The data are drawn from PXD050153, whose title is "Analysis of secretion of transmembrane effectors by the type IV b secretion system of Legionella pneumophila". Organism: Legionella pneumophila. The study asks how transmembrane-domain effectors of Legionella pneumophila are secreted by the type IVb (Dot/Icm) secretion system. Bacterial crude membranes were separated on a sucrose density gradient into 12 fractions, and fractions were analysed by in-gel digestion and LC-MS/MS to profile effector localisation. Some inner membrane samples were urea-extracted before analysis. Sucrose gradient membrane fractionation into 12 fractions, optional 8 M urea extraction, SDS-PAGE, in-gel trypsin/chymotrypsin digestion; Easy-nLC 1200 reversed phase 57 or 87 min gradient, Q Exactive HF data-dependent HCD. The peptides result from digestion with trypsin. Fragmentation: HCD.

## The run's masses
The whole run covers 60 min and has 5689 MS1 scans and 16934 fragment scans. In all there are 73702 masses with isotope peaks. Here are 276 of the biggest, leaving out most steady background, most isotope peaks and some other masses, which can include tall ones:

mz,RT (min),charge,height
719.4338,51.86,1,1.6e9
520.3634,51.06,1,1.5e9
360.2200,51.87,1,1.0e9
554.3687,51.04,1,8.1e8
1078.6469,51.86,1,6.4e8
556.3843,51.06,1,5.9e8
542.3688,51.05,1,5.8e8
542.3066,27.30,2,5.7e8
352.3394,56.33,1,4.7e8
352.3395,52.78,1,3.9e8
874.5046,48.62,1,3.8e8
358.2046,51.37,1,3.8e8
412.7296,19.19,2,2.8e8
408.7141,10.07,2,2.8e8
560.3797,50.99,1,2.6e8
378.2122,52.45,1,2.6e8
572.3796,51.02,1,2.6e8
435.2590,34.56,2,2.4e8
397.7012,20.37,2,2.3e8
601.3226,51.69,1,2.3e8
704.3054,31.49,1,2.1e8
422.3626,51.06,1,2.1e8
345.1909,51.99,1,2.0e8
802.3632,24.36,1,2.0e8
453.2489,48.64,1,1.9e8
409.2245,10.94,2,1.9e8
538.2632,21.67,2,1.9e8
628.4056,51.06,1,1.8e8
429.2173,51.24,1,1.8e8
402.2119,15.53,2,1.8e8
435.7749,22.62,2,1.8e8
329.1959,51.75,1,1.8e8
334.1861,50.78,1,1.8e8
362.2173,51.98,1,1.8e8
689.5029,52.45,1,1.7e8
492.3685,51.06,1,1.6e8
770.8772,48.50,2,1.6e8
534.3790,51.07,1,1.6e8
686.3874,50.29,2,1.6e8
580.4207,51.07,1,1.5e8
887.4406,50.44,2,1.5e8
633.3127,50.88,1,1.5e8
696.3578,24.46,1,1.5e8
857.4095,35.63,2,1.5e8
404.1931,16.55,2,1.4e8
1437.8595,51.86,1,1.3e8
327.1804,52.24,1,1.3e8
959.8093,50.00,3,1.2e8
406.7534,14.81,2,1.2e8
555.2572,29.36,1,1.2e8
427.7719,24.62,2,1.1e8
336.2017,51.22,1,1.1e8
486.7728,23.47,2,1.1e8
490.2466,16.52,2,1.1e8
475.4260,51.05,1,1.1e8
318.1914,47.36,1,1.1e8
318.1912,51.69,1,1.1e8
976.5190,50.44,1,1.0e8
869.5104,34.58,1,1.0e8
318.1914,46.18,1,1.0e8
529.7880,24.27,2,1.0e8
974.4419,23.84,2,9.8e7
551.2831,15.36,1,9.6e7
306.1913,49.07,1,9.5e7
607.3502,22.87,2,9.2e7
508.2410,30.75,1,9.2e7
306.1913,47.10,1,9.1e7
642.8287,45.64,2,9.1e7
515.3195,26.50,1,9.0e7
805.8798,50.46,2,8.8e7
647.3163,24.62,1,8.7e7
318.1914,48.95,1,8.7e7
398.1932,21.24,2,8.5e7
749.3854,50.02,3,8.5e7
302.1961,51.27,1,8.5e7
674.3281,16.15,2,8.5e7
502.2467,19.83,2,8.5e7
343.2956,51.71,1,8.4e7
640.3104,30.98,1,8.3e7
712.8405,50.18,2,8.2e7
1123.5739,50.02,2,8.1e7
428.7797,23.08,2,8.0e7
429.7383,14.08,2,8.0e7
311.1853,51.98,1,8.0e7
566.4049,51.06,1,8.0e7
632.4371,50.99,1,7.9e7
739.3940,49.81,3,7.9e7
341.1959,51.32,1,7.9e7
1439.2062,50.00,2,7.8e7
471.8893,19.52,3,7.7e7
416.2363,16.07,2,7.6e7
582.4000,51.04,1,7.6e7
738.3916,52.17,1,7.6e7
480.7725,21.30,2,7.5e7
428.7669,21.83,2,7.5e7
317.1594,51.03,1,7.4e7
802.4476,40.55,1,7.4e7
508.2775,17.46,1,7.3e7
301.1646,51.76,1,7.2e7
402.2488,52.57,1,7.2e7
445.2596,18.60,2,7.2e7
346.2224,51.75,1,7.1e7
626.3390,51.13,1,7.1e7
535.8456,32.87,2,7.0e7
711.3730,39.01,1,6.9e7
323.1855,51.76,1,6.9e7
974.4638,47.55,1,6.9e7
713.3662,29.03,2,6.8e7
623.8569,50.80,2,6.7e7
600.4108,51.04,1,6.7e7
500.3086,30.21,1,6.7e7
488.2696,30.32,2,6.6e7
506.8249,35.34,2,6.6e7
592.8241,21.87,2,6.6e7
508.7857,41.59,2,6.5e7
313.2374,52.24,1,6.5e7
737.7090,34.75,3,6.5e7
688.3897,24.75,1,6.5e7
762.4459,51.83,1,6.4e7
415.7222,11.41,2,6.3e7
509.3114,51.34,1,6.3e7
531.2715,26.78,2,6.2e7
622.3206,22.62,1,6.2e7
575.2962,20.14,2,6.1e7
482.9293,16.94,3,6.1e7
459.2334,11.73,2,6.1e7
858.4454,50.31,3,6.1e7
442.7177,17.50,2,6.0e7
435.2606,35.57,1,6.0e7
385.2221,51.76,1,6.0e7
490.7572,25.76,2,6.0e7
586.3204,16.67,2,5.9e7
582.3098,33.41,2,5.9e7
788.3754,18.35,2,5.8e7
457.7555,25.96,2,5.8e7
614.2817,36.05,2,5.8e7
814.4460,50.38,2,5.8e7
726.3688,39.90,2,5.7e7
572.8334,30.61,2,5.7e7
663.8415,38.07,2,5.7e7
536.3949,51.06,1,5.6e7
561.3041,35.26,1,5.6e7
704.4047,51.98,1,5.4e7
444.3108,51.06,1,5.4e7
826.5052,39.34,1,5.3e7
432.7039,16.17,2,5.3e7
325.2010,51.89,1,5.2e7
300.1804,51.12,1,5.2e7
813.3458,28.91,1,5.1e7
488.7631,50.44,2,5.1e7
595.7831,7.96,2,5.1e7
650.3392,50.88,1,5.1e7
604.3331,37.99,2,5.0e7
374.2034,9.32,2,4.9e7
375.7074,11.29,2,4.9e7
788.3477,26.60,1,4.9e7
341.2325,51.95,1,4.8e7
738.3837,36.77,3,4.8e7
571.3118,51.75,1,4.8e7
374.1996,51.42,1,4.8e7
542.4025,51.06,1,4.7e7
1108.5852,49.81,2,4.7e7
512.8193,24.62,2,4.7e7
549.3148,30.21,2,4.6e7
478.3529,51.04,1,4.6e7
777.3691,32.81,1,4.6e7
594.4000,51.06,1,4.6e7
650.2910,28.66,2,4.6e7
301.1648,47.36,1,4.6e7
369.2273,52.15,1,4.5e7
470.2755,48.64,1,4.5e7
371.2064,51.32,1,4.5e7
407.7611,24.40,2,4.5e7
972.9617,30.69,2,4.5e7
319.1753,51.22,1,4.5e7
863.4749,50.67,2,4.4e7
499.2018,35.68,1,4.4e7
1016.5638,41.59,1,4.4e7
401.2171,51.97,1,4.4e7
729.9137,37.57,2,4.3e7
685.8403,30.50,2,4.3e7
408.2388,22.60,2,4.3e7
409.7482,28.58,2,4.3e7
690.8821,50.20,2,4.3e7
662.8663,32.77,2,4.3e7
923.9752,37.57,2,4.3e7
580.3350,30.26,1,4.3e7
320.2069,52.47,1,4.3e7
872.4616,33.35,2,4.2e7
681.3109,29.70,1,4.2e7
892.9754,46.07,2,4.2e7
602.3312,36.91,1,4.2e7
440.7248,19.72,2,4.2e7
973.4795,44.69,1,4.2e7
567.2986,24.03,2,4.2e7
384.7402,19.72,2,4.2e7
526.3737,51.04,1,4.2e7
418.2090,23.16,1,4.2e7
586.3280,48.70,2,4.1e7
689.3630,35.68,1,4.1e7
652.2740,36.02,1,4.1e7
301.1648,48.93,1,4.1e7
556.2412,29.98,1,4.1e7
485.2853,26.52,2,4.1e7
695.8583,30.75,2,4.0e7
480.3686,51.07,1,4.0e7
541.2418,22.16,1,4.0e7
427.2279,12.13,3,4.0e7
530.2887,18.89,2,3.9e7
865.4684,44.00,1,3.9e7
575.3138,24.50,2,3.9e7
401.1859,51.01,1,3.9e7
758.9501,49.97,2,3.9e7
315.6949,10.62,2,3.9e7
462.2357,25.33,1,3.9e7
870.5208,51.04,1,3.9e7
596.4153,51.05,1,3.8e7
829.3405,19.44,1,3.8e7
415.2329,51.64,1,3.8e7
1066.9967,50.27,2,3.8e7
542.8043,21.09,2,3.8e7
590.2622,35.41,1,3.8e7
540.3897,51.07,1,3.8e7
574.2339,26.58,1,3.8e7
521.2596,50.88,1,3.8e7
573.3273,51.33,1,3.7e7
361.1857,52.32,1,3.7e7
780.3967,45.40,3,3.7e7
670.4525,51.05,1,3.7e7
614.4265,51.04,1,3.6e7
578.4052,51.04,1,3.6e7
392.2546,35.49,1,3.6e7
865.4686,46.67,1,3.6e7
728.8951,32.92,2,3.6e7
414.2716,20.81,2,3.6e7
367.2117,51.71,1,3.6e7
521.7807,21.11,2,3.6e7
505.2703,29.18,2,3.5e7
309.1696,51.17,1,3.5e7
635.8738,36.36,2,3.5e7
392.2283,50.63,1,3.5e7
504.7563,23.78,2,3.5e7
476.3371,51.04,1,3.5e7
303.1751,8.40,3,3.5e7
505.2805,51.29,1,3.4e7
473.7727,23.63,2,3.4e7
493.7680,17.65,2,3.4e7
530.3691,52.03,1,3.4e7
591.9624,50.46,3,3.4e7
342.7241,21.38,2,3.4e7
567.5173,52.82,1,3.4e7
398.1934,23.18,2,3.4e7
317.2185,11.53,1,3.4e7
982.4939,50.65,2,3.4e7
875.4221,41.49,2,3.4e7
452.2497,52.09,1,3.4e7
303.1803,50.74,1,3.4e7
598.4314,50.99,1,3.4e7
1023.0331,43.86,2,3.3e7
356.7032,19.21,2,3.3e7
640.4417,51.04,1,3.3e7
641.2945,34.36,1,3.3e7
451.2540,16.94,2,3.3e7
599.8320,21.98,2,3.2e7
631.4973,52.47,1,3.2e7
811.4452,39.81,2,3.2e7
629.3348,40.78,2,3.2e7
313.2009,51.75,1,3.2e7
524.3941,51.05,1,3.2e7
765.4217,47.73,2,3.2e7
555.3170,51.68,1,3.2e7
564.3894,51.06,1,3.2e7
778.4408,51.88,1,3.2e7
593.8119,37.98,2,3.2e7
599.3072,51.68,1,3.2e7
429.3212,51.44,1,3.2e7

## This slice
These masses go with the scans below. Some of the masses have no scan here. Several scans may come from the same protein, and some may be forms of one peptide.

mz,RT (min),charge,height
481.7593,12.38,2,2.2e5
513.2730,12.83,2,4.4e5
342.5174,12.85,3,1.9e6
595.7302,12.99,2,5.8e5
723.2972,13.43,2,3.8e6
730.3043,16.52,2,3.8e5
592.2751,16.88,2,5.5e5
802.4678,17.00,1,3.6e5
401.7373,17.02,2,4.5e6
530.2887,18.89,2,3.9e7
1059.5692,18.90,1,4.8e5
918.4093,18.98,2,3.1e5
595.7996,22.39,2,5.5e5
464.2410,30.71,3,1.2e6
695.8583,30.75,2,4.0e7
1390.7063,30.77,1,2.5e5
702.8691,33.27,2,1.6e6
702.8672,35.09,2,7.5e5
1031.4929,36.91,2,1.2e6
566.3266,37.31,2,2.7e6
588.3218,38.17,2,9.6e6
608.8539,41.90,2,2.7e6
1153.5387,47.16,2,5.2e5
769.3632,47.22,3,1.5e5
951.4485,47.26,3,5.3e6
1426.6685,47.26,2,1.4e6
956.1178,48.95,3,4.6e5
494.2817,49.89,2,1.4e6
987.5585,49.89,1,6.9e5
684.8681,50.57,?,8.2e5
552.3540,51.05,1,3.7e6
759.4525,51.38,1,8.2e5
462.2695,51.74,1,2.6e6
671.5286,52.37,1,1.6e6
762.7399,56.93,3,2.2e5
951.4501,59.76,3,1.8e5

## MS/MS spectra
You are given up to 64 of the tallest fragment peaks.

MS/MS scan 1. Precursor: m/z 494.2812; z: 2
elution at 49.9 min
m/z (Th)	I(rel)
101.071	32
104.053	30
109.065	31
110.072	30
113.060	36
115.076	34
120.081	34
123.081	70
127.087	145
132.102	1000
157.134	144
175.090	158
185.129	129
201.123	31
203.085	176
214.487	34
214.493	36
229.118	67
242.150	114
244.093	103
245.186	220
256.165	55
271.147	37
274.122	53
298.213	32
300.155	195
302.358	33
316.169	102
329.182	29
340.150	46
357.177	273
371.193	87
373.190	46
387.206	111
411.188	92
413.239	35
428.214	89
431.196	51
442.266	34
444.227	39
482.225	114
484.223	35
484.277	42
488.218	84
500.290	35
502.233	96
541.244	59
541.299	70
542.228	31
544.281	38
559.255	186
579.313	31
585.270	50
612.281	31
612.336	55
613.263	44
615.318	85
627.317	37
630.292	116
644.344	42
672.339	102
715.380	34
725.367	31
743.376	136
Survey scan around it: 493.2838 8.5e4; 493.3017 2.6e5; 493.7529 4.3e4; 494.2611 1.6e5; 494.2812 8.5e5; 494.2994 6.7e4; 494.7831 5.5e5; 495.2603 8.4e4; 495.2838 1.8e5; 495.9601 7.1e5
Ions assigned: y1 (132.102), y2 (245.186), b2 (203.085), b3 (316.169), b4 (444.227), b5 (559.255), b6 (672.339), b7 (743.376), y3-H2O (298.213), b5-H2O (541.244), b5-NH3 (542.228), b7-H2O (725.367), a2 (175.090), a6 (644.344), a7 (715.380), internal DIA (300.155), internal LQD (357.177), internal MLQ (373.190), internal DIAI (413.239), internal QDIA (428.214), internal MLQD (488.218), Imm-Q (101.071), Imm-M (104.053)
Call: AMLQDIAIL
Est. probability: 0.99
Lower-ranked matches: none found
From: Chaperonin GroEL (groEL, Q5ZXP3)

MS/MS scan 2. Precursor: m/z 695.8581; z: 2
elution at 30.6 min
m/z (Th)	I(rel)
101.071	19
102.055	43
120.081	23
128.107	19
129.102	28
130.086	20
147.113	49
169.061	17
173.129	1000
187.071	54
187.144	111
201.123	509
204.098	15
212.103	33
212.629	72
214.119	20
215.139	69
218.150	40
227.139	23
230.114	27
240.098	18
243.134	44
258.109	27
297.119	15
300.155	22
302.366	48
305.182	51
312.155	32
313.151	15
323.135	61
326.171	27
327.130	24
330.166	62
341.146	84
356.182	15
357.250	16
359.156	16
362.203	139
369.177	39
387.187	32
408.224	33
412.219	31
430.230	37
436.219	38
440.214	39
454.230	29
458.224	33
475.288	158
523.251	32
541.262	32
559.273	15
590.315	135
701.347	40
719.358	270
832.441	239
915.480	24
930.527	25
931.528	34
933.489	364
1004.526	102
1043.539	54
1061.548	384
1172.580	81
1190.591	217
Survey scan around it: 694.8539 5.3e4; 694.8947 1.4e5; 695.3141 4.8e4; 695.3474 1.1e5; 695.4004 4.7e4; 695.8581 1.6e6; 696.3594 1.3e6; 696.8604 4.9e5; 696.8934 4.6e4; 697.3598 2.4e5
Ions assigned: y1 (147.113), y2 (218.150), y3 (305.182), y4 (362.203), y5 (475.288), y6 (590.315), y7 (719.358), y8 (832.441), y9 (933.489), y10 (1004.526), y11 (1061.548), y12 (1190.591), b2 (201.123), b3 (330.166), b4 (387.187), b5 (458.224), b6 (559.273), y1-H2O (129.102), y1-NH3 (130.086), y7-H2O (701.347), y9-H2O (915.480), y11-H2O (1043.539), y12-H2O (1172.580), b3-H2O (312.155), b4-H2O (369.177), b5-H2O (440.214), b6-H2O (541.262), a2 (173.129), a5 (430.230), internal EG-H2O (169.061), internal EG (187.071), internal TL-CO (187.144), internal GAT-H2O (212.103), internal TL (215.139), internal GAT (230.114), internal EGA-H2O (240.098), internal LE (243.134), internal EGA (258.109), internal LEG (300.155), internal EGAT (359.156), Imm-E (102.055)
Call: SLEGATLEDLGSAK
Est. probability: 0.99
Lower-ranked matches: none found
From: Chaperonin GroEL (groEL, Q5ZXP3)

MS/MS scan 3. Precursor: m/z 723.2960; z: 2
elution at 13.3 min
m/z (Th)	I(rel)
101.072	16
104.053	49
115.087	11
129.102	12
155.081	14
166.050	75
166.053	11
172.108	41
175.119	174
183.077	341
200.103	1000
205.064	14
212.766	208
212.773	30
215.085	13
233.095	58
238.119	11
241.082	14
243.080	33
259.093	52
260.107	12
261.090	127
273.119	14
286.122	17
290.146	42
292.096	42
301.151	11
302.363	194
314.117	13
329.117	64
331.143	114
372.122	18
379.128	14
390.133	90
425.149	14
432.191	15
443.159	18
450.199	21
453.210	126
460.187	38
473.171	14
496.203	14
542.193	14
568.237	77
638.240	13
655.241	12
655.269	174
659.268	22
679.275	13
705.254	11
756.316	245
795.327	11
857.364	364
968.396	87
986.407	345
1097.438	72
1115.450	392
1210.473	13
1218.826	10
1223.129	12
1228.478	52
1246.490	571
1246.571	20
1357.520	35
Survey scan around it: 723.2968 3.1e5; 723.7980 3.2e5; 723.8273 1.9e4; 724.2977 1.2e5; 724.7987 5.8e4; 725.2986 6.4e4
Ions assigned: y1 (175.119), y2 (290.146), y3 (453.210), y4 (568.237), y5 (655.269), y6 (756.316), y7 (857.364), y8 (986.407), y9 (1115.450), y10 (1246.490), b2 (200.103), b3 (331.143), b4 (460.187), y2-NH3 (273.119), y5-NH3 (638.240), y8-H2O (968.396), y9-H2O (1097.438), y10-H2O (1228.478), y11-NH3 (1357.520), b2-NH3 (183.077), b3-NH3 (314.117), b4-NH3 (443.159), a2 (172.108), a4 (432.191), internal ME-CO (233.095), internal EE-H2O (241.082), internal ME-H2O (243.080), internal EE (259.093), internal QM (260.107), internal ME (261.090), internal MEE-H2O (372.122), internal MEE (390.133), Imm-Q (101.072), Imm-M (104.053)
Call: AQMEETTSDYDR
Est. probability: 0.99
Lower-ranked matches: none found
From: Chaperonin GroEL (groEL, Q5ZXP3)

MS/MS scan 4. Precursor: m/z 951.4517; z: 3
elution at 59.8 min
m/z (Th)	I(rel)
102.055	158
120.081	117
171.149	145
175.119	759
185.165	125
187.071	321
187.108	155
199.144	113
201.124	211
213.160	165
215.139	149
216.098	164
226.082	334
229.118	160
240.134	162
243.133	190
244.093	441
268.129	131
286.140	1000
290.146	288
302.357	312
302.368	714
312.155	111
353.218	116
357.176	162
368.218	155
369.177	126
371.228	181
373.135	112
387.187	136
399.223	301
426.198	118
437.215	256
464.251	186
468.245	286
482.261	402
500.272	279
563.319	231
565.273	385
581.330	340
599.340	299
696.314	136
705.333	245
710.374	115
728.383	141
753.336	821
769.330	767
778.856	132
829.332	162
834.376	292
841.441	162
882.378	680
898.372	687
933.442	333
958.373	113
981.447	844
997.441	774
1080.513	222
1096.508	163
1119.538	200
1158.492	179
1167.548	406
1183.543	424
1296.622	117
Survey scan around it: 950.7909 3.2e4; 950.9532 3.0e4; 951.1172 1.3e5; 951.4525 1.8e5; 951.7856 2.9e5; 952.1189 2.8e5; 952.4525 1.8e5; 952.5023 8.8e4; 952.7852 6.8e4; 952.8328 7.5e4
Ions assigned: y1 (175.119), y2 (290.146), y3 (437.215), y4 (565.273), y6 (769.330), y7 (898.372), y8 (997.441), y9 (1096.508), y10 (1183.543), y11 (1296.622), b2 (187.071), b3 (286.140), b4 (399.223), b5 (500.272), b6 (599.340), b7 (728.383), y6-CH4SO (705.333), y7-CH4SO (834.376), y8-CH4SO (933.442), y10-CH4SO (1119.538), b3-H2O (268.129), b5-H2O (482.261), b6-H2O (581.330), b7-H2O (710.374), b12-NH3 (1167.548), a1 (102.055), a4 (371.228), internal VV-CO (171.149), internal VI-CO (185.165), internal SV (187.108), internal VV (199.144), internal TV (201.124), internal VI (213.160), internal IT (215.139), internal EN-CO (216.098), internal EN-H2O (226.082), internal VE (229.118), internal LE (243.133), internal EN (244.093), internal LEN (357.176), internal ENE (373.135), Imm-F (120.081)
Call: EGVITVEDGNGLENELSVVEGM[+15.9949]QFDR
Est. probability: 0.99
Lower-ranked matches: none found
From: Chaperonin GroEL (groEL, Q5ZXP3)

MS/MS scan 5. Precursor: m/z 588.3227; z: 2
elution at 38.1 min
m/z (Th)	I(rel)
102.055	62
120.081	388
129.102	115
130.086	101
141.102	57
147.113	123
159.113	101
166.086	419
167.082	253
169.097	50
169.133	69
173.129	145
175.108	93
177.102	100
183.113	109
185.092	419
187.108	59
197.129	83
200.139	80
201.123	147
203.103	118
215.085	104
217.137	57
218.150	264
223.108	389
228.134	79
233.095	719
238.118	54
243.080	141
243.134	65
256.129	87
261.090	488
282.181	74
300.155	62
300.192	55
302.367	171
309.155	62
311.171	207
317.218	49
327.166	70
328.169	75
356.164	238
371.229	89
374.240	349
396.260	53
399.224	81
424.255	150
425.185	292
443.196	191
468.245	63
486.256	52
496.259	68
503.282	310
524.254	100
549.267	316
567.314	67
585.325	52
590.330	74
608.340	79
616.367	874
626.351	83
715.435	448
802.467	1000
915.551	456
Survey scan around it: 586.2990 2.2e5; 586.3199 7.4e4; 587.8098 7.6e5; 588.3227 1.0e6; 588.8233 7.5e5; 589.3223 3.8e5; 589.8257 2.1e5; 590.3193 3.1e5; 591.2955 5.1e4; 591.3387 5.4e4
Ions assigned: y1 (147.113), y2 (218.150), y3 (317.218), y4 (374.240), y5 (503.282), y6 (616.367), y7 (715.435), y8 (802.467), y9 (915.551), b2 (261.090), y1-H2O (129.102), y1-NH3 (130.086), y2-H2O (200.139), y2-NH3 (201.123), y3-NH3 (300.192), y5-NH3 (486.256), b2-H2O (243.080), b3-H2O (356.164), b4-H2O (443.196), a1 (102.055), a2 (233.095), internal SV-CO (159.113), internal SV-H2O (169.097), internal SV (187.108), internal GVA (228.134), internal LE (243.134), internal LEG (300.155), internal VLEG (399.224)
Call: EMLSVLEGVAK
Est. probability: 0.99
Lower-ranked matches: none found
From: Chaperonin GroEL (groEL, Q5ZXP3)

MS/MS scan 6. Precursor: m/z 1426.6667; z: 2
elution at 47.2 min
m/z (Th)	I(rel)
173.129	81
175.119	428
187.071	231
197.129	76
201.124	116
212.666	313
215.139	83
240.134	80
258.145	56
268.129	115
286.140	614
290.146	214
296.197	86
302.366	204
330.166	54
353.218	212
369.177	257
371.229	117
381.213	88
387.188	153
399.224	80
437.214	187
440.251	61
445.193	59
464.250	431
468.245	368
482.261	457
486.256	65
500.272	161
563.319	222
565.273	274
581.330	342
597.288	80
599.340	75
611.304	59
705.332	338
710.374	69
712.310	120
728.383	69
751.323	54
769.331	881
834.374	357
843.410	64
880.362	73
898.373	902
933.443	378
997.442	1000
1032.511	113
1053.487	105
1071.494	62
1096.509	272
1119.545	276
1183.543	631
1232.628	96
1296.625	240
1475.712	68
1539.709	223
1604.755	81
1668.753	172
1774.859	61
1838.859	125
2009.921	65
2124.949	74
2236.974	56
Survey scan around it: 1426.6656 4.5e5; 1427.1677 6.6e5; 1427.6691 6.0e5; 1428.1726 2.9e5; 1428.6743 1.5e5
The same neutral mass as scan 4, at another charge, but 13 min earlier. Recurring here: that scan's y3, y4, y6, y7, y8, y9, y10 and y11.
Ions assigned: y1 (175.119), y2 (290.146), y3 (437.214), y4 (565.273), y5 (712.310), y6 (769.331), y7 (898.373), y8 (997.442), y9 (1096.509), y10 (1183.543), y11 (1296.625), y13 (1539.709), y14 (1668.753), y16 (1838.859), y18 (2009.921), y19 (2124.949), b2 (187.071), b3 (286.140), b4 (399.224), b5 (500.272), b6 (599.340), b7 (728.383), b8 (843.410), b11 (1071.494), y6-CH4SO (705.332), y6-H2O (751.323), y7-CH4SO (834.374), y7-H2O (880.362), y8-CH4SO (933.443), y9-CH4SO (1032.511), y10-CH4SO (1119.545), y11-CH4SO (1232.628), y13-CH4SO (1475.712), y14-CH4SO (1604.755), y16-CH4SO (1774.859), y20-NH3 (2236.974), b3-H2O (268.129), b4-H2O (381.213), b5-H2O (482.261), b6-H2O (581.330), b7-H2O (710.374), b11-H2O (1053.487), a3 (258.145), a4 (371.229), internal TV-CO (173.129), internal IT-H2O (197.129), internal TV (201.124), internal IT (215.139), internal TVE (330.166), internal TVED (445.193)
Call: EGVITVEDGNGLENELSVVEGM[+15.9949]QFDR
Est. probability: 0.99
Lower-ranked matches: none found
From: Chaperonin GroEL (groEL, Q5ZXP3)

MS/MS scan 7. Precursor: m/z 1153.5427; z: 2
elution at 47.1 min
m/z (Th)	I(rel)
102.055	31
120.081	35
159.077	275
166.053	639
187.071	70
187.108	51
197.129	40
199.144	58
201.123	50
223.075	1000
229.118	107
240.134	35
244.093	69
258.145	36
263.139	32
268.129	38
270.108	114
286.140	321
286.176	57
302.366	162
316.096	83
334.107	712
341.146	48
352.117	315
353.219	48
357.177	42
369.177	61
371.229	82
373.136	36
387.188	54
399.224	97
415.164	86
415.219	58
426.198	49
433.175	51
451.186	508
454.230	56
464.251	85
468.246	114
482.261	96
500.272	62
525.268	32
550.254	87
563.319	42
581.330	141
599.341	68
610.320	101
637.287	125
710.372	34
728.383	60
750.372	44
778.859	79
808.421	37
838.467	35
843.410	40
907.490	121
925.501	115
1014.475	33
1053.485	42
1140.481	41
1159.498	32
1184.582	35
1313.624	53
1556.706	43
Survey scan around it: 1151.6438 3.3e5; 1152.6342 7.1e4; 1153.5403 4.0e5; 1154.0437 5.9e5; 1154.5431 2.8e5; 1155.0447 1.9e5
Against scan 6, this peptide measures about 546.25 Da lighter. Shared peaks include that scan's b2, b3, b4, b5, b6, b7 and b8. Shifted by that mass: scan 6's y7 to 352.117 (y3 here), y8 to 451.186 (y4 here), y9 to 550.254 (y5 here), y10 to 637.287 (y6 here), y11 to 750.372 (y7 here).
Ions assigned: y1 (166.053), y2 (223.075), y3 (352.117), y4 (451.186), y5 (550.254), y6 (637.287), y7 (750.372), b2 (187.071), b3 (286.140), b4 (399.224), b5 (500.272), b6 (599.341), b7 (728.383), b8 (843.410), b10 (1014.475), b12 (1184.582), b13 (1313.624), b15 (1556.706), y3-H2O (334.107), y4-CH4SO (387.188), y4-H2O (433.175), b3-H2O (268.129), b5-H2O (482.261), b6-H2O (581.330), b7-H2O (710.372), b11-H2O (1053.485), a1 (102.055), a2 (159.077), a3 (258.145), a4 (371.229), internal SV (187.108), internal VV (199.144), internal TV (201.123), internal VE (229.118), internal EN (244.093), internal SVV (286.176), internal LEN (357.177), internal ENE (373.136), internal SVVE (415.219)
Call: EGVITVEDGNGLENELSVVEGM[+15.9949]
Est. probability: 0.99
Lower-ranked matches: none found
From: Chaperonin GroEL (groEL, Q5ZXP3)

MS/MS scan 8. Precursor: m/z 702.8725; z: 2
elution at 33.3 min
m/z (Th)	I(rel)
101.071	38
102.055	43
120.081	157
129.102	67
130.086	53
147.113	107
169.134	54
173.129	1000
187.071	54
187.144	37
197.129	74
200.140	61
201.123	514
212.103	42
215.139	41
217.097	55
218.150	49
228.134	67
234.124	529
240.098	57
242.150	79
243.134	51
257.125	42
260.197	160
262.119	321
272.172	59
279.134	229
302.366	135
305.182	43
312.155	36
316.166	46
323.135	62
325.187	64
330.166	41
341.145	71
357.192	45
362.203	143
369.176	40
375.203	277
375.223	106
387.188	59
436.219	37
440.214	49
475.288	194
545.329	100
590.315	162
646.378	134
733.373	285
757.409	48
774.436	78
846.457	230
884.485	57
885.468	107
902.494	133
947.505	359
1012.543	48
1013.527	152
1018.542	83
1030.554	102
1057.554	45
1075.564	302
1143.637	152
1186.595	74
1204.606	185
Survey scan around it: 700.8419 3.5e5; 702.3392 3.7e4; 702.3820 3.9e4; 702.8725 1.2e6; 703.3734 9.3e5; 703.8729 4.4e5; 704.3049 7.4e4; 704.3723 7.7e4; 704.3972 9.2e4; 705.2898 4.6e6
Compared with scan 2, the neutral mass is about 14.03 Da heavier. The peaks in common include that scan's b3, b4, y1, y2, y3, y4, y5 and y6. Shifted by that mass: scan 2's y7 to 733.373, y8 to 846.457, y9 to 947.505, y10 to 1018.542, y11 to 1075.564.
Ions assigned: y1 (147.113), y2 (218.150), y3 (305.182), y4 (362.203), y5 (475.288), y6 (590.315), y7 (733.373), y8 (846.457), y9 (947.505), y10 (1018.542), y11 (1075.564), y12 (1204.606), b2 (201.123), b3 (330.166), b4 (387.188), y1-H2O (129.102), y1-NH3 (130.086), y2-H2O (200.140), y11-H2O (1057.554), y12-H2O (1186.595), b3-H2O (312.155), b4-H2O (369.176), b5-H2O (440.214), a2 (173.129), internal EG (187.071), internal TL-CO (187.144), internal TL-H2O (197.129), internal TL (215.139), internal LE (243.134), Imm-E (102.055)
Call: SLEGATLE[+14.0157]DLGSAK
Est. probability: 0.90
Lower-ranked matches: none found
From: Chaperonin GroEL (groEL, Q5ZXP3)

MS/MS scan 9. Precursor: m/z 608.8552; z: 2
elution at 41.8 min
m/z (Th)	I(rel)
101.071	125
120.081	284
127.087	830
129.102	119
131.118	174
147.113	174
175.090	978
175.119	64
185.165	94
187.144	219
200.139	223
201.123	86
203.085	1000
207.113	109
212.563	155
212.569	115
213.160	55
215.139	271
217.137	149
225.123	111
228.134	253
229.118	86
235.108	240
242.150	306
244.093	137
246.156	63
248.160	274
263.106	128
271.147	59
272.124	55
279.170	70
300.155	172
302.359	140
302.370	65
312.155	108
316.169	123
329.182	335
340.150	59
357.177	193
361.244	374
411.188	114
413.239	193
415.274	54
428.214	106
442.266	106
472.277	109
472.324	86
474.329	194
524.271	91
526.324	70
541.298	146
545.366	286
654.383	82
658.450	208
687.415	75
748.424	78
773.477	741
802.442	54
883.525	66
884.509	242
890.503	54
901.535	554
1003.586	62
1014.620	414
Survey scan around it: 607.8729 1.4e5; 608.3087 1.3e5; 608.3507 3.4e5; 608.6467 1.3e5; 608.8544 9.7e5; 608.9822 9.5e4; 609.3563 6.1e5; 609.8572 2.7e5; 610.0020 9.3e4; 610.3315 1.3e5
Relative to scan 1, this peptide measures about 229.15 Da heavier. Shared peaks include that scan's b2 and b3. Shifted by that mass: that scan's y1 to 361.244 (y3 here), y2 to 474.329 (y4 here).
Ions assigned: y1 (147.113), y2 (248.160), y3 (361.244), y4 (474.329), y5 (545.366), y6 (658.450), y7 (773.477), y8 (901.535), y9 (1014.620), b2 (203.085), b3 (316.169), y1-H2O (129.102), y8-H2O (883.525), y8-NH3 (884.509), y8-H2O++ (442.266), a2 (175.090), internal LT-CO (187.144), internal DI-CO (201.123), internal LT (215.139), internal DI (229.118), internal LQ (242.150), internal QD (244.093), internal DIA (300.155), internal LQD (357.177), internal DIAI (413.239), internal QDIA (428.214), Imm-Q (101.071)
Call: AMLQDIAILTK
Est. probability: 0.99
Lower-ranked matches: none found
From: Chaperonin GroEL (groEL, Q5ZXP3)

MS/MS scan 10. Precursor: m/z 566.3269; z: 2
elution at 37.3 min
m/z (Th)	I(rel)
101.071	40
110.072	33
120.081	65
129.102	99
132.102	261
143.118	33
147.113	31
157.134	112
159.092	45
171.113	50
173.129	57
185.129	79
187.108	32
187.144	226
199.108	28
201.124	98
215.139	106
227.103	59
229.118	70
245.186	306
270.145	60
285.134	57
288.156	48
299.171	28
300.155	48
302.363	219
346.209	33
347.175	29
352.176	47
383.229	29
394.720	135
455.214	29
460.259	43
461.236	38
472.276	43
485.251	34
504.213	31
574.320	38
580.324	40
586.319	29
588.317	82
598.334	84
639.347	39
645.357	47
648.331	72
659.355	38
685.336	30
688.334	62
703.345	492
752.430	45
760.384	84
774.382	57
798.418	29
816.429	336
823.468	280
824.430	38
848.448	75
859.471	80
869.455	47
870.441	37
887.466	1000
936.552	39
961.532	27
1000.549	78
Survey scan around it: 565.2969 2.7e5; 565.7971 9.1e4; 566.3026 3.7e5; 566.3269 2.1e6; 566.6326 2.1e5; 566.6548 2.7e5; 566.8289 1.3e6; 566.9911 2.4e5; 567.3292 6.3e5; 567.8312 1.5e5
Against scan 1, this peptide measures about 144.09 Da heavier. Shared peaks include that scan's y1 and y2. Shifted by that mass: that scan's b2 to 347.175 (b3 here), b3 to 460.259 (b4 here), b4 to 588.317 (b5 here), b5 to 703.345 (b6 here), b6 to 816.429 (b7 here).
Ions assigned: y1 (132.102), y2 (245.186), b3 (347.175), b4 (460.259), b5 (588.317), b6 (703.345), b6++ (352.176), b7 (816.429), b8 (887.466), b9 (1000.549), b6-CH4SO (639.347), b6-H2O (685.336), b7-CH4SO (752.430), b7-H2O (798.418), b8-CH4SO (823.468), b8-H2O (869.455), b8-NH3 (870.441), b9-CH4SO (936.552), a8 (859.471), internal IA-CO (157.134), internal IA (185.129), internal DI-CO (201.124), internal DI (229.118), internal DIA (300.155), internal M[+15.9949]LQD (504.213), Imm-Q (101.071)
Call: KAM[+15.9949]LQDIAIL
Est. probability: 0.99
Lower-ranked matches: none found
From: Chaperonin GroEL (groEL, Q5ZXP3)

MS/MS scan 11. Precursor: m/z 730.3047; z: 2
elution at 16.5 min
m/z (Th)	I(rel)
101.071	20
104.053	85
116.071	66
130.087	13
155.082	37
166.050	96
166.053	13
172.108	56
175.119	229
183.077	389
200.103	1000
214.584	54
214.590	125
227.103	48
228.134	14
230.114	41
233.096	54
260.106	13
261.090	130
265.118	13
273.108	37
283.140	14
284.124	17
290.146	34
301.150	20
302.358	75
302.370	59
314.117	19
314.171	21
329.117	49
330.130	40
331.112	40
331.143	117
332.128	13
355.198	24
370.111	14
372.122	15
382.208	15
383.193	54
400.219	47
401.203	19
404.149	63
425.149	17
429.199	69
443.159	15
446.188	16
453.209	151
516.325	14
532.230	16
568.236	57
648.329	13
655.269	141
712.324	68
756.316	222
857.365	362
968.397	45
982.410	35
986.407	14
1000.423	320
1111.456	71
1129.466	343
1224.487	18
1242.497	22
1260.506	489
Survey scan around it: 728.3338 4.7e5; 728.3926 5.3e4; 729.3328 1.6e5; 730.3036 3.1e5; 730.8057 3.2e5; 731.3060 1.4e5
Against scan 3, this peptide measures about 14.02 Da heavier. Recurring here: that scan's b3, y1, y2, y3, y4, y5, y6 and y7. Shifted by that mass: that scan's y8 to 1000.423, y9 to 1129.466, y10 to 1260.506.
Ions assigned: y1 (175.119), y2 (290.146), y3 (453.209), y4 (568.236), y5 (655.269), y6 (756.316), y7 (857.365), y8 (1000.423), y9 (1129.466), y10 (1260.506), b2 (200.103), b3 (331.143), y8-H2O (982.410), y9-H2O (1111.456), y10-H2O (1242.497), b2-NH3 (183.077), b3-NH3 (314.117), b4-NH3 (443.159), a2 (172.108), internal ME-CO (233.096), internal QM (260.106), internal ME (261.090), internal EE[+14.0157] (273.108), internal MEE[+14.0157] (404.149), Imm-Q (101.071), Imm-M (104.053)
Call: AQMEE[+14.0157]TTSDYDR
Est. probability: 0.90
Lower-ranked matches: none found
From: Chaperonin GroEL (groEL, Q5ZXP3)

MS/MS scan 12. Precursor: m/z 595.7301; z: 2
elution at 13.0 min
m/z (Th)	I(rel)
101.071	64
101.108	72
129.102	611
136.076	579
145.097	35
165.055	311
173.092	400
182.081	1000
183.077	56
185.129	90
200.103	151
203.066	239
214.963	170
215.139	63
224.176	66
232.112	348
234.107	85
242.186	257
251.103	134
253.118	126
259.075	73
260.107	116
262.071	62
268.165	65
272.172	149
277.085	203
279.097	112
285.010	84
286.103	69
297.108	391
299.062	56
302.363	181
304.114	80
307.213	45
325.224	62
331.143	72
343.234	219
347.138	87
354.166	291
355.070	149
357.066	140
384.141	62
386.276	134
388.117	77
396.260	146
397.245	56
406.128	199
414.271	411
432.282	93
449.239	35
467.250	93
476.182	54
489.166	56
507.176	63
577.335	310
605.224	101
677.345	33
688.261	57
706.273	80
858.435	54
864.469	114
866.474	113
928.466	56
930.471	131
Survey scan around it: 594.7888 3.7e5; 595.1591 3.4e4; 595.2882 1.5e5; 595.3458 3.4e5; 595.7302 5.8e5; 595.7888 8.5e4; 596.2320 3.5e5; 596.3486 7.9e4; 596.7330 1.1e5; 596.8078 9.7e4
Ions assigned: y1 (182.081), y2 (297.108), y3 (384.141), b2 (200.103), b3 (347.138), b4 (476.182), b5 (605.224), b6 (706.273), y2-H2O (279.097), b2-NH3 (183.077), b6-H2O (688.261), internal TSD-H2O (286.103), internal TSD (304.114), internal M[+15.9949]EE-H2O (388.117), internal M[+15.9949]EE (406.128), internal M[+15.9949]EET (507.176), Imm-Q (101.071), Imm-Y (136.076)
Call: AQM[+15.9949]EETTSDY
Est. probability: 0.99
Lower-ranked matches: none found
From: Chaperonin GroEL (groEL, Q5ZXP3)

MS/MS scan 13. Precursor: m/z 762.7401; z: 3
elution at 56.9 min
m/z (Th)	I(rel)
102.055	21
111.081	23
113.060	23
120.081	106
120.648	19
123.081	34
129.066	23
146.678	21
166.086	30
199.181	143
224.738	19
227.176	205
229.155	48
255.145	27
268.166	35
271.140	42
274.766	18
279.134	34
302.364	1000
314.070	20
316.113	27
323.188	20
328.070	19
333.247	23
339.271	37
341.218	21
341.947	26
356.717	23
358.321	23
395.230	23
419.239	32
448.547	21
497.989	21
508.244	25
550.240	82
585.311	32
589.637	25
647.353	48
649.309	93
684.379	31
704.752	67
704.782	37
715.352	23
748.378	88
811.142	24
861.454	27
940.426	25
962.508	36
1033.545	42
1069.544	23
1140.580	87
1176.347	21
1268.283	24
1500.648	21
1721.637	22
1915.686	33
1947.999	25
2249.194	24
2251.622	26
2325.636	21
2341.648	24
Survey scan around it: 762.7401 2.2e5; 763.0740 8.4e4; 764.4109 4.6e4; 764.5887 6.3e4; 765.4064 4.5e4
Ions assigned: y4 (550.240), y5 (649.309), y6 (748.378), y7 (861.454), y8 (962.508), y9 (1033.545), b2 (227.176), b10 (1069.544), b11 (1140.580), y5-CH4SO (585.311), y6-CH4SO (684.379), a2 (199.181), internal AED (316.113), Imm-E (102.055)
Call: LIIAEDVEGEALATLVVNNM[+15.9949]R
Est. probability: 0.90
Lower-ranked matches: none found
From: Chaperonin GroEL (groEL, Q5ZXP3)

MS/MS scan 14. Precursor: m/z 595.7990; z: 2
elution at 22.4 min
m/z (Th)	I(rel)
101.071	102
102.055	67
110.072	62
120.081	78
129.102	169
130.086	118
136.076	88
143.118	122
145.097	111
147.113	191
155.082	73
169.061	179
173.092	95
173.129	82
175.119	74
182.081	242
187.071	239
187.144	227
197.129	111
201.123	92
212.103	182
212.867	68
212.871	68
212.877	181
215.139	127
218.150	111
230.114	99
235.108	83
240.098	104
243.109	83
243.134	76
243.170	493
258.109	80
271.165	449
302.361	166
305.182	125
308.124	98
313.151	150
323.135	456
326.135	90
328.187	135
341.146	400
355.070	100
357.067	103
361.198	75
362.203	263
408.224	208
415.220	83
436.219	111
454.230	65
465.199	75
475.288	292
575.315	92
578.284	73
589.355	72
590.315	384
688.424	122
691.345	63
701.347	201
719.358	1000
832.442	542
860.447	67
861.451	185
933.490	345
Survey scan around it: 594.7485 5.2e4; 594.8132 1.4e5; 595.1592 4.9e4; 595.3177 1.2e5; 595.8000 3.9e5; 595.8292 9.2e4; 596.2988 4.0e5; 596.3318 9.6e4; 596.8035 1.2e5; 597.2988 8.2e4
Relative to scan 2, this peptide measures about 200.12 Da lighter. The peaks in common include scan 2's y2, y3, y4, y5, y6, y7, y8 and y9. Moved by the same mass: that scan's b4 to 187.071 (b2 here), b5 to 258.109 (b3 here).
Ions assigned: y1 (147.113), y2 (218.150), y3 (305.182), y4 (362.203), y5 (475.288), y6 (590.315), y7 (719.358), y8 (832.442), y9 (933.490), b2 (187.071), b3 (258.109), y1-H2O (129.102), y1-NH3 (130.086), y2-NH3 (201.123), y7-H2O (701.347), b2-H2O (169.061), b3-H2O (240.098), b4-H2O (341.146), b5-H2O (454.230), a1 (102.055), a3 (230.114), internal AT-CO (145.097), internal AT-H2O (155.082), internal AT (173.092), internal TL-CO (187.144), internal TL-H2O (197.129), internal TL (215.139), internal LE (243.134), internal ATLE (415.220)
Call: EGATLEDLGSAK
Est. probability: 0.99
Lower-ranked matches: none found
From: Chaperonin GroEL (groEL, Q5ZXP3)

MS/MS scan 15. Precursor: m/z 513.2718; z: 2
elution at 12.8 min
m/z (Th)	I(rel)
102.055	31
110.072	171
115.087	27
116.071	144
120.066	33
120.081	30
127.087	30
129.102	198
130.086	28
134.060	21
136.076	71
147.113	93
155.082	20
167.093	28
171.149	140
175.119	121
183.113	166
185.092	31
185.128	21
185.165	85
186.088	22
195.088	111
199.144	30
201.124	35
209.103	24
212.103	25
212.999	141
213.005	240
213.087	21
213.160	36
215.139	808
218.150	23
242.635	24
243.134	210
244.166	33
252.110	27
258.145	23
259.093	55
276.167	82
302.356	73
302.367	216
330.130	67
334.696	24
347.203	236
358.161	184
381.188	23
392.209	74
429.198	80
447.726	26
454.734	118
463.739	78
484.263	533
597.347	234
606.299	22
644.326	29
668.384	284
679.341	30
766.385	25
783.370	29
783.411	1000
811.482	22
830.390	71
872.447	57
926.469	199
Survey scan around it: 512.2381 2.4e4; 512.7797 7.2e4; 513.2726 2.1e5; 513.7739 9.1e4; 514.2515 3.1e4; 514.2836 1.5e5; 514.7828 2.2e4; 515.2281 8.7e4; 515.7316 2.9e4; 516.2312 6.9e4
Ions assigned: y1 (175.119), y2 (276.167), y3 (347.203), y4 (484.263), y4++ (242.635), y5 (597.347), y6 (668.384), y6++ (334.696), y7 (783.411), y7++ (392.209), y8 (926.469), y8++ (463.739), b2 (243.134), b3 (358.161), b4 (429.198), b6 (679.341), y7-NH3 (766.385), y8-H2O++ (454.734), a2 (215.139), internal AL (185.128), internal HA (209.103), internal E[+14.0157]D (259.093), internal E[+14.0157]DA (330.130), Imm-H (110.072)
Call: VE[+14.0157]DALHATR
Est. probability: 0.90
Lower-ranked matches: none found
From: Chaperonin GroEL (groEL, Q5ZXP3)

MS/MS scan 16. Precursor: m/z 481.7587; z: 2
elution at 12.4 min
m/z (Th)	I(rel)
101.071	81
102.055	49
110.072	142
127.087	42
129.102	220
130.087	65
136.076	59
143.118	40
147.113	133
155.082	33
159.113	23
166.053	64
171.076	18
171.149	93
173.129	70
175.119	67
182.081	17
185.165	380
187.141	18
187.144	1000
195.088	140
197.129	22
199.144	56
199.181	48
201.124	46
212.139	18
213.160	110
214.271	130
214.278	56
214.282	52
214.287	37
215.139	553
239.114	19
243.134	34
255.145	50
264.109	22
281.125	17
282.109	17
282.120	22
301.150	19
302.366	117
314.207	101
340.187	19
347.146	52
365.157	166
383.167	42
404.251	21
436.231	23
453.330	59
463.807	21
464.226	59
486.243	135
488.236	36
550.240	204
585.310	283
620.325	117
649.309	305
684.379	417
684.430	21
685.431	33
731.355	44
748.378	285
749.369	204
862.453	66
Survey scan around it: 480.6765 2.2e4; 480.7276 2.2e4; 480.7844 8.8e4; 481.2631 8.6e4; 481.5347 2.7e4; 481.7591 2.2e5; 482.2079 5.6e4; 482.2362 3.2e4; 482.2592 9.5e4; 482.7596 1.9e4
Against scan 13, this peptide measures about 1323.70 Da lighter. The peaks in common include that scan's y4, y5 and y6.
Ions assigned: y1 (175.119), y4 (550.240), y5 (649.309), y6 (748.378), b2 (215.139), b3 (314.207), y4-CH4SO (486.243), y5-CH4SO (585.310), y6-CH4SO (684.379), y6-NH3 (731.355), b2-H2O (197.129), a2 (187.144)
Call: TLVVNNM[+15.9949]R
Est. probability: 0.98
Lower-ranked matches: none found
From: Chaperonin GroEL (groEL, Q5ZXP3)

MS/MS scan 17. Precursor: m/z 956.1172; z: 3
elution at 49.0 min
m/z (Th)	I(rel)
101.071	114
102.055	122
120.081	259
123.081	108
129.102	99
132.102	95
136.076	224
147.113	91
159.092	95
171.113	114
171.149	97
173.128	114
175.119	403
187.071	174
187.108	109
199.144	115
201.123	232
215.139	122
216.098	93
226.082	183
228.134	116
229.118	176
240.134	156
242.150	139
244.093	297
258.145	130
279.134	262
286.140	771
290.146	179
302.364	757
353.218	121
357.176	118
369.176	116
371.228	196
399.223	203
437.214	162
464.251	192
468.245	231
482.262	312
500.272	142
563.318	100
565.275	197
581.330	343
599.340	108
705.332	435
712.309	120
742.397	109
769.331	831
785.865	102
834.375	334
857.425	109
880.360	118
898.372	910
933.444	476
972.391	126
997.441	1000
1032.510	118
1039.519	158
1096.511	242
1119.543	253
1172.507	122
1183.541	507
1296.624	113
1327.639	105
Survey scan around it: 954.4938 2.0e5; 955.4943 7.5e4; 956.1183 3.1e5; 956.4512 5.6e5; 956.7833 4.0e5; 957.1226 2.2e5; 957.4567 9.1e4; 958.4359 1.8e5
Compared with scan 4, the neutral mass is about 14.00 Da heavier. Recurring here: that scan's y3, y4, y6, y7, y8, y9, y10 and y11.
Ions assigned: y1 (175.119), y2 (290.146), y3 (437.214), y4 (565.275), y5 (712.309), y6 (769.331), y7 (898.372), y8 (997.441), y9 (1096.511), y10 (1183.541), y11 (1296.624), b2 (187.071), b3 (286.140), b4 (399.223), b5 (500.272), b6 (599.340), b7 (742.397), b8 (857.425), b13 (1327.639), y6-CH4SO (705.332), y7-CH4SO (834.375), y7-H2O (880.360), y8-CH4SO (933.444), y9-CH4SO (1032.510), y10-CH4SO (1119.543), b5-H2O (482.262), b6-H2O (581.330), a1 (102.055), a3 (258.145), a4 (371.228), internal GL (171.113), internal VV-CO (171.149), internal TV-CO (173.128), internal SV (187.108), internal VV (199.144), internal TV (201.123), internal IT (215.139), internal EN-CO (216.098), internal EN-H2O (226.082), internal VE (229.118), internal EN (244.093), internal LEN (357.176), Imm-Q (101.071), Imm-F (120.081)
Call: EGVITVE[+14.0157]DGNGLENELSVVEGM[+15.9949]QFDR
Est. probability: 0.85
Lower-ranked matches: none found
From: Chaperonin GroEL (groEL, Q5ZXP3)

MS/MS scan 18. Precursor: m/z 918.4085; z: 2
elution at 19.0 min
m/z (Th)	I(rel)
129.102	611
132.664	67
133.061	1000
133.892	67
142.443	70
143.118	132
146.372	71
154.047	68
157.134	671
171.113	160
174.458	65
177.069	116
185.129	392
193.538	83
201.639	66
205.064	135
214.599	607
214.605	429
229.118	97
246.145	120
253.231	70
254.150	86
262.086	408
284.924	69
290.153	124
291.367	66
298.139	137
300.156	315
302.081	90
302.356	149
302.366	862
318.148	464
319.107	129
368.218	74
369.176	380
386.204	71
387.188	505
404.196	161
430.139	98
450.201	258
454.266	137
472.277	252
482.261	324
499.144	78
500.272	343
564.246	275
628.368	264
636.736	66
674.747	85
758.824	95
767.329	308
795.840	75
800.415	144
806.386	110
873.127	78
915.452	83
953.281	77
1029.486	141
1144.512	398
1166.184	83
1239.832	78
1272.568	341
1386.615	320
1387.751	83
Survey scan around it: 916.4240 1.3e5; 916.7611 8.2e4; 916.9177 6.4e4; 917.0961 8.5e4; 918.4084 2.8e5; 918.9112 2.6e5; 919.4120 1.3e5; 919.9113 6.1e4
Ions assigned: y1 (133.061), y2 (246.145), y4 (450.201), y5 (564.246), b2 (185.129), b3 (300.156), b4 (387.188), b5 (500.272), b6 (628.368), b8 (800.415), b10 (1029.486), b11 (1144.512), b12 (1272.568), b13 (1386.615), b14++ (767.329), b15++ (795.840), y2-NH3 (229.118), y4-CH4SO (386.204), b4-H2O (369.176), b5-H2O (482.261), a2 (157.134), a5 (472.277), internal GI-CO (143.118), internal GI (171.113), internal M[+15.9949]G-CO (177.069), internal M[+15.9949]G (205.064), internal NM[+15.9949] (262.086), internal M[+15.9949]GI (318.148), internal NM[+15.9949]G (319.107)
Call: ALDSLKGDNDDQNM[+15.9949]GIN
Est. probability: 0.99
Lower-ranked matches: none found
From: Chaperonin GroEL (groEL, Q5ZXP3)

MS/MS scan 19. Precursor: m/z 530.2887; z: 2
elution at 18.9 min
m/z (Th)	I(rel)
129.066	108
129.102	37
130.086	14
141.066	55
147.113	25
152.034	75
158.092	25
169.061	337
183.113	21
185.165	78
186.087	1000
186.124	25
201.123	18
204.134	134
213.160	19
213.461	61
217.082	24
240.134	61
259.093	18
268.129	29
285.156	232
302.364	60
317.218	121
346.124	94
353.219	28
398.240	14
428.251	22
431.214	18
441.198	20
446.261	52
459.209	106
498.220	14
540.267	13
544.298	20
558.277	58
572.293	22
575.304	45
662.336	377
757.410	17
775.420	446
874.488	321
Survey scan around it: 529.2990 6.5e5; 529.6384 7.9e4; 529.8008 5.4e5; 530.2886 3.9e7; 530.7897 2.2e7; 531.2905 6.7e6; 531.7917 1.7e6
Ions assigned: y1 (147.113), y2 (204.134), y3 (317.218), y4 (446.261), y5 (575.304), y6 (662.336), y7 (775.420), y8 (874.488), b2 (186.087), b3 (285.156), b4 (398.240), y1-H2O (129.102), y1-NH3 (130.086), y2-H2O (186.124), y4-H2O (428.251), y5-NH3 (558.277), y7-H2O (757.410), b2-NH3 (169.061), b3-NH3 (268.129), a2 (158.092), internal IS-H2O (183.113), internal VI-CO (185.165), internal IS (201.123), internal VI (213.160), internal SE (217.082), internal EE (259.093), internal SEE (346.124), internal ISEE (459.209)
Call: GQVISEEIGK
Est. probability: 0.99
Lower-ranked matches: none found
From: Chaperonin GroEL (groEL, Q5ZXP3)

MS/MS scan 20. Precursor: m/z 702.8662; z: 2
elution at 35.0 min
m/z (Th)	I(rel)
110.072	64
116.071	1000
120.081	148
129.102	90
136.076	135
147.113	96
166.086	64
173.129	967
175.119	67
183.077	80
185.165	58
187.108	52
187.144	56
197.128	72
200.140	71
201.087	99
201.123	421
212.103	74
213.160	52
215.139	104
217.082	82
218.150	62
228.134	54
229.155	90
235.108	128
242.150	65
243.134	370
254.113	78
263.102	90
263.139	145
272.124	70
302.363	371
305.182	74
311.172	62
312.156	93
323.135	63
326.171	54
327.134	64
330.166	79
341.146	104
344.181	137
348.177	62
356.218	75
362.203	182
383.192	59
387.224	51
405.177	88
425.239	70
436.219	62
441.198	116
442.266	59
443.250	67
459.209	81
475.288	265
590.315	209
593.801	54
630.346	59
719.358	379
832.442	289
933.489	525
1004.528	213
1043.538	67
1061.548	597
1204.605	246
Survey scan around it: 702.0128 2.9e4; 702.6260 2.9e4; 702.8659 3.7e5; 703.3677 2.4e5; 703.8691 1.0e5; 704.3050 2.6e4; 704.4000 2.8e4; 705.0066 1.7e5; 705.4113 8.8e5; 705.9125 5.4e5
The same precursor as scan 8, but 2 min later. A modification may sit on another residue here, which would move the fragments between the two sites. Shared peaks include scan 8's b2, y1, y2, y3, y4, y5, y6 and y12.
Ions assigned: y1 (147.113), y2 (218.150), y3 (305.182), y4 (362.203), y5 (475.288), y6 (590.315), y7 (719.358), y8 (832.442), y9 (933.489), y10 (1004.528), y11 (1061.548), y12 (1204.605), b2 (201.123), b3 (344.181), y1-H2O (129.102), y2-H2O (200.140), y12-H2O++ (593.801), b3-H2O (326.171), b4-H2O (383.192), a2 (173.129), internal E[+14.0157]G-H2O (183.077), internal TL-CO (187.144), internal TL-H2O (197.128), internal E[+14.0157]G (201.087), internal TL (215.139), internal LE (243.134), internal E[+14.0157]GA-H2O (254.113), internal E[+14.0157]GA (272.124), internal TLED (459.209)
Call: SLE[+14.0157]GATLEDLGSAK
Est. probability: 0.90
Lower-ranked matches: none found
From: Chaperonin GroEL (groEL, Q5ZXP3)

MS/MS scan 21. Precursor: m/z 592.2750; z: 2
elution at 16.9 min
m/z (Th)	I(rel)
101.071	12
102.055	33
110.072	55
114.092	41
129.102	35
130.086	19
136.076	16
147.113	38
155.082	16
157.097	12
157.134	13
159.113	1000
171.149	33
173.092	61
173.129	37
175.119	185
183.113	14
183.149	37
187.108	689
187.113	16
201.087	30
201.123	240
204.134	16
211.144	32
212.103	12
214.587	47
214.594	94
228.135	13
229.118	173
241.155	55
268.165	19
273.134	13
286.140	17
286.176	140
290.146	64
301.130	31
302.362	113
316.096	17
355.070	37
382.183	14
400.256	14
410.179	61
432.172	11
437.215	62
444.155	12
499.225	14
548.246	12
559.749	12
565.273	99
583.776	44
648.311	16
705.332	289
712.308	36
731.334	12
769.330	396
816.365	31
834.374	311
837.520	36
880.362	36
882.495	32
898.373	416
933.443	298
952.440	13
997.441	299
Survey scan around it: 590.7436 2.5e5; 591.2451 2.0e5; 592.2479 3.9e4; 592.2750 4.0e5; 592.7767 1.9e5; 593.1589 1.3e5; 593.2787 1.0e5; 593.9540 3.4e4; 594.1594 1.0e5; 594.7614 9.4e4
Against scan 6, this peptide measures about 1668.78 Da lighter. Recurring here: that scan's y1, y2, y3, y4, y5, y6, y7 and y8.
Ions assigned: y1 (175.119), y2 (290.146), y3 (437.215), y4 (565.273), y5 (712.308), y6 (769.330), y7 (898.373), y8 (997.441), y8++ (499.225), b2 (187.108), b3 (286.176), y4-NH3 (548.246), y5-CH4SO (648.311), y6-CH4SO (705.332), y7-CH4SO (834.374), y7-H2O (880.362), y8-CH4SO (933.443), b3-H2O (268.165), a2 (159.113), internal VE-CO (201.123), internal VE (229.118), internal VEG (286.140), Imm-Q (101.071), Imm-E (102.055)
Call: SVVEGM[+15.9949]QFDR
Est. probability: 0.99
Lower-ranked matches: none found
From: Chaperonin GroEL (groEL, Q5ZXP3)

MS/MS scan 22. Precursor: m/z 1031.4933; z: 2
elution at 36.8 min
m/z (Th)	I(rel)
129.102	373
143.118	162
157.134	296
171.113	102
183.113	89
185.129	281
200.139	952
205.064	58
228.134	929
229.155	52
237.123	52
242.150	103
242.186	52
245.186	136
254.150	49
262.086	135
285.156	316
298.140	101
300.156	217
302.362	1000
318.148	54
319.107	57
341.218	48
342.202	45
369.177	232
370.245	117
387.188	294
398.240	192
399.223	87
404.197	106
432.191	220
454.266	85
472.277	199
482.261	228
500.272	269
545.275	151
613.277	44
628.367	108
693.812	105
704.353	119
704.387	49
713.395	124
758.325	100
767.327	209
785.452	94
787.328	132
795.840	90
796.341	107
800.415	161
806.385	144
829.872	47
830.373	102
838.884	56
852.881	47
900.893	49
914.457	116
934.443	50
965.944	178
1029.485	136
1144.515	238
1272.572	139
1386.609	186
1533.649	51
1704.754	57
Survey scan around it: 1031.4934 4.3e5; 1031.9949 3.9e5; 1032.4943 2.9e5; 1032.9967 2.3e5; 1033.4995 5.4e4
Relative to scan 18, the neutral mass is about 226.17 Da heavier. The peaks in common include scan 18's b6, b8, b10, b11, b12, b13, b14++ and b15++.
Ions assigned: y2 (245.186), b2 (185.129), b3 (300.156), b4 (387.188), b5 (500.272), b6 (628.367), b8 (800.415), b9 (914.457), b10 (1029.485), b11 (1144.515), b12 (1272.572), b13 (1386.609), b13++ (693.812), b14 (1533.649), b14++ (767.327), b15++ (795.840), b18++ (965.944), y3-H2O (341.218), y3-NH3 (342.202), b4-H2O (369.177), b5-H2O (482.261), b14-H2O++ (758.325), b15-NH3++ (787.328), b17-NH3++ (900.893), a2 (157.134), a5 (472.277), internal GIN (285.156), internal M[+15.9949]GI (318.148), internal NM[+15.9949]G (319.107), internal GINI (398.240), internal NM[+15.9949]GI (432.191), b15++ isotope (796.341)
Call: ALDSLKGDNDDQNM[+15.9949]GINIL
Est. probability: 0.99
Lower-ranked matches: none found
From: Chaperonin GroEL (groEL, Q5ZXP3)

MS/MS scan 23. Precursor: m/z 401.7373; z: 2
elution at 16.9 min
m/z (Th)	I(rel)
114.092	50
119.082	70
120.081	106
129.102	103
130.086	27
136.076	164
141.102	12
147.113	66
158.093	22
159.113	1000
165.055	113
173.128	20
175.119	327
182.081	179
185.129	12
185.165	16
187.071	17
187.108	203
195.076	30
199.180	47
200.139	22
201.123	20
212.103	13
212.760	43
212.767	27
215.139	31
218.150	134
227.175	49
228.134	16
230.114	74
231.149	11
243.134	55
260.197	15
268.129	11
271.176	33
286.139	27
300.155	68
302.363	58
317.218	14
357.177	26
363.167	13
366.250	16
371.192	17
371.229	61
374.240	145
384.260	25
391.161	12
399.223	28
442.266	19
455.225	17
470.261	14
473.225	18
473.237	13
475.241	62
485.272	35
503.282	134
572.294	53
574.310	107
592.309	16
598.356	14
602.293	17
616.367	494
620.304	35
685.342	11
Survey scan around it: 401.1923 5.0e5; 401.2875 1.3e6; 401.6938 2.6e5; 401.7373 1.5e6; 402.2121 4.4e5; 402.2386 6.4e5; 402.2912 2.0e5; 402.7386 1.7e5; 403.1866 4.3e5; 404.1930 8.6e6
Against scan 5, this peptide measures about 373.17 Da lighter. Shared peaks include that scan's y1, y2, y3, y4, y5 and y6.
Ions assigned: y1 (147.113), y2 (218.150), y3 (317.218), y4 (374.240), y5 (503.282), y6 (616.367), b2 (187.108), y1-H2O (129.102), y1-NH3 (130.086), y2-H2O (200.139), y2-NH3 (201.123), y5-H2O (485.272), y6-H2O (598.356), a2 (159.113), internal EG (187.071), internal LE-CO (215.139), internal GVA (228.134), internal LE (243.134), internal EGV-H2O (268.129), internal EGV (286.139), internal LEG (300.155), internal EGVA (357.177), internal VLEG (399.223)
Call: SVLEGVAK
Est. probability: 0.99
Lower-ranked matches: none found
From: Chaperonin GroEL (groEL, Q5ZXP3)

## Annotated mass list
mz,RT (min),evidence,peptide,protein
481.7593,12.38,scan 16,TLVVNNM[+15.9949]R,groEL
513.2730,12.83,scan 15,VE[+14.0157]DALHATR,groEL
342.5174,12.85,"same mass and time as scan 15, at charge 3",VE[+14.0157]DALHATR,groEL
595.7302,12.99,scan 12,AQM[+15.9949]EETTSDY,groEL
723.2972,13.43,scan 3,AQMEETTSDYDR,groEL
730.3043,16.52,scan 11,AQMEE[+14.0157]TTSDYDR,groEL
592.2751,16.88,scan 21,SVVEGM[+15.9949]QFDR,groEL
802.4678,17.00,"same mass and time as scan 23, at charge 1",SVLEGVAK,groEL
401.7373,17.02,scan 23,SVLEGVAK,groEL
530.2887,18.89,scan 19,GQVISEEIGK,groEL
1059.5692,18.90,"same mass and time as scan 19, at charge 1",GQVISEEIGK,groEL
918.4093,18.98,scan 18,ALDSLKGDNDDQNM[+15.9949]GIN,groEL
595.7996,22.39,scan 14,EGATLEDLGSAK,groEL
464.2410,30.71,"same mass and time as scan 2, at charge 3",SLEGATLEDLGSAK,groEL
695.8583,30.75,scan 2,SLEGATLEDLGSAK,groEL
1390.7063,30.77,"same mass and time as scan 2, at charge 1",SLEGATLEDLGSAK,groEL
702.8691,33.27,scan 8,SLEGATLE[+14.0157]DLGSAK,groEL
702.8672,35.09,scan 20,SLE[+14.0157]GATLEDLGSAK,groEL
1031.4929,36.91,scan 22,ALDSLKGDNDDQNM[+15.9949]GINIL,groEL
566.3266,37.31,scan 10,KAM[+15.9949]LQDIAIL,groEL
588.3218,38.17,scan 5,EMLSVLEGVAK,groEL
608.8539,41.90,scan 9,AMLQDIAILTK,groEL
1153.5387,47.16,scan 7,EGVITVEDGNGLENELSVVEGM[+15.9949],groEL
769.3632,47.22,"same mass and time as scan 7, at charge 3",EGVITVEDGNGLENELSVVEGM[+15.9949],groEL
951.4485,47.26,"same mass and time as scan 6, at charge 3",EGVITVEDGNGLENELSVVEGM[+15.9949]QFDR,groEL
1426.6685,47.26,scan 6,EGVITVEDGNGLENELSVVEGM[+15.9949]QFDR,groEL
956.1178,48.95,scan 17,EGVITVE[+14.0157]DGNGLENELSVVEGM[+15.9949]QFDR,groEL
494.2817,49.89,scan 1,AMLQDIAIL,groEL
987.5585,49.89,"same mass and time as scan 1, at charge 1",AMLQDIAIL,groEL
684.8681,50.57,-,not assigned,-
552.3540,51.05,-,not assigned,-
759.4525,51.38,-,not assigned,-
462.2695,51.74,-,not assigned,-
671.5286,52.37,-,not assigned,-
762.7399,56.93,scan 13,LIIAEDVEGEALATLVVNNM[+15.9949]R,groEL
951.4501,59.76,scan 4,EGVITVEDGNGLENELSVVEGM[+15.9949]QFDR,groEL

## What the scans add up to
- Scans 1, 2, 3, 4, 5, 6, 7, 8, 9, 10, 11, 12, 13, 14, 15, 16, 17, 18, 19, 20, 21, 22 and 23: 18 peptides of Chaperonin GroEL (groEL, Q5ZXP3). These scans cover residues 171-196, 231-241, 247-267, 285-320, 350-361, 395-403 and 424-442 of its 548 residues.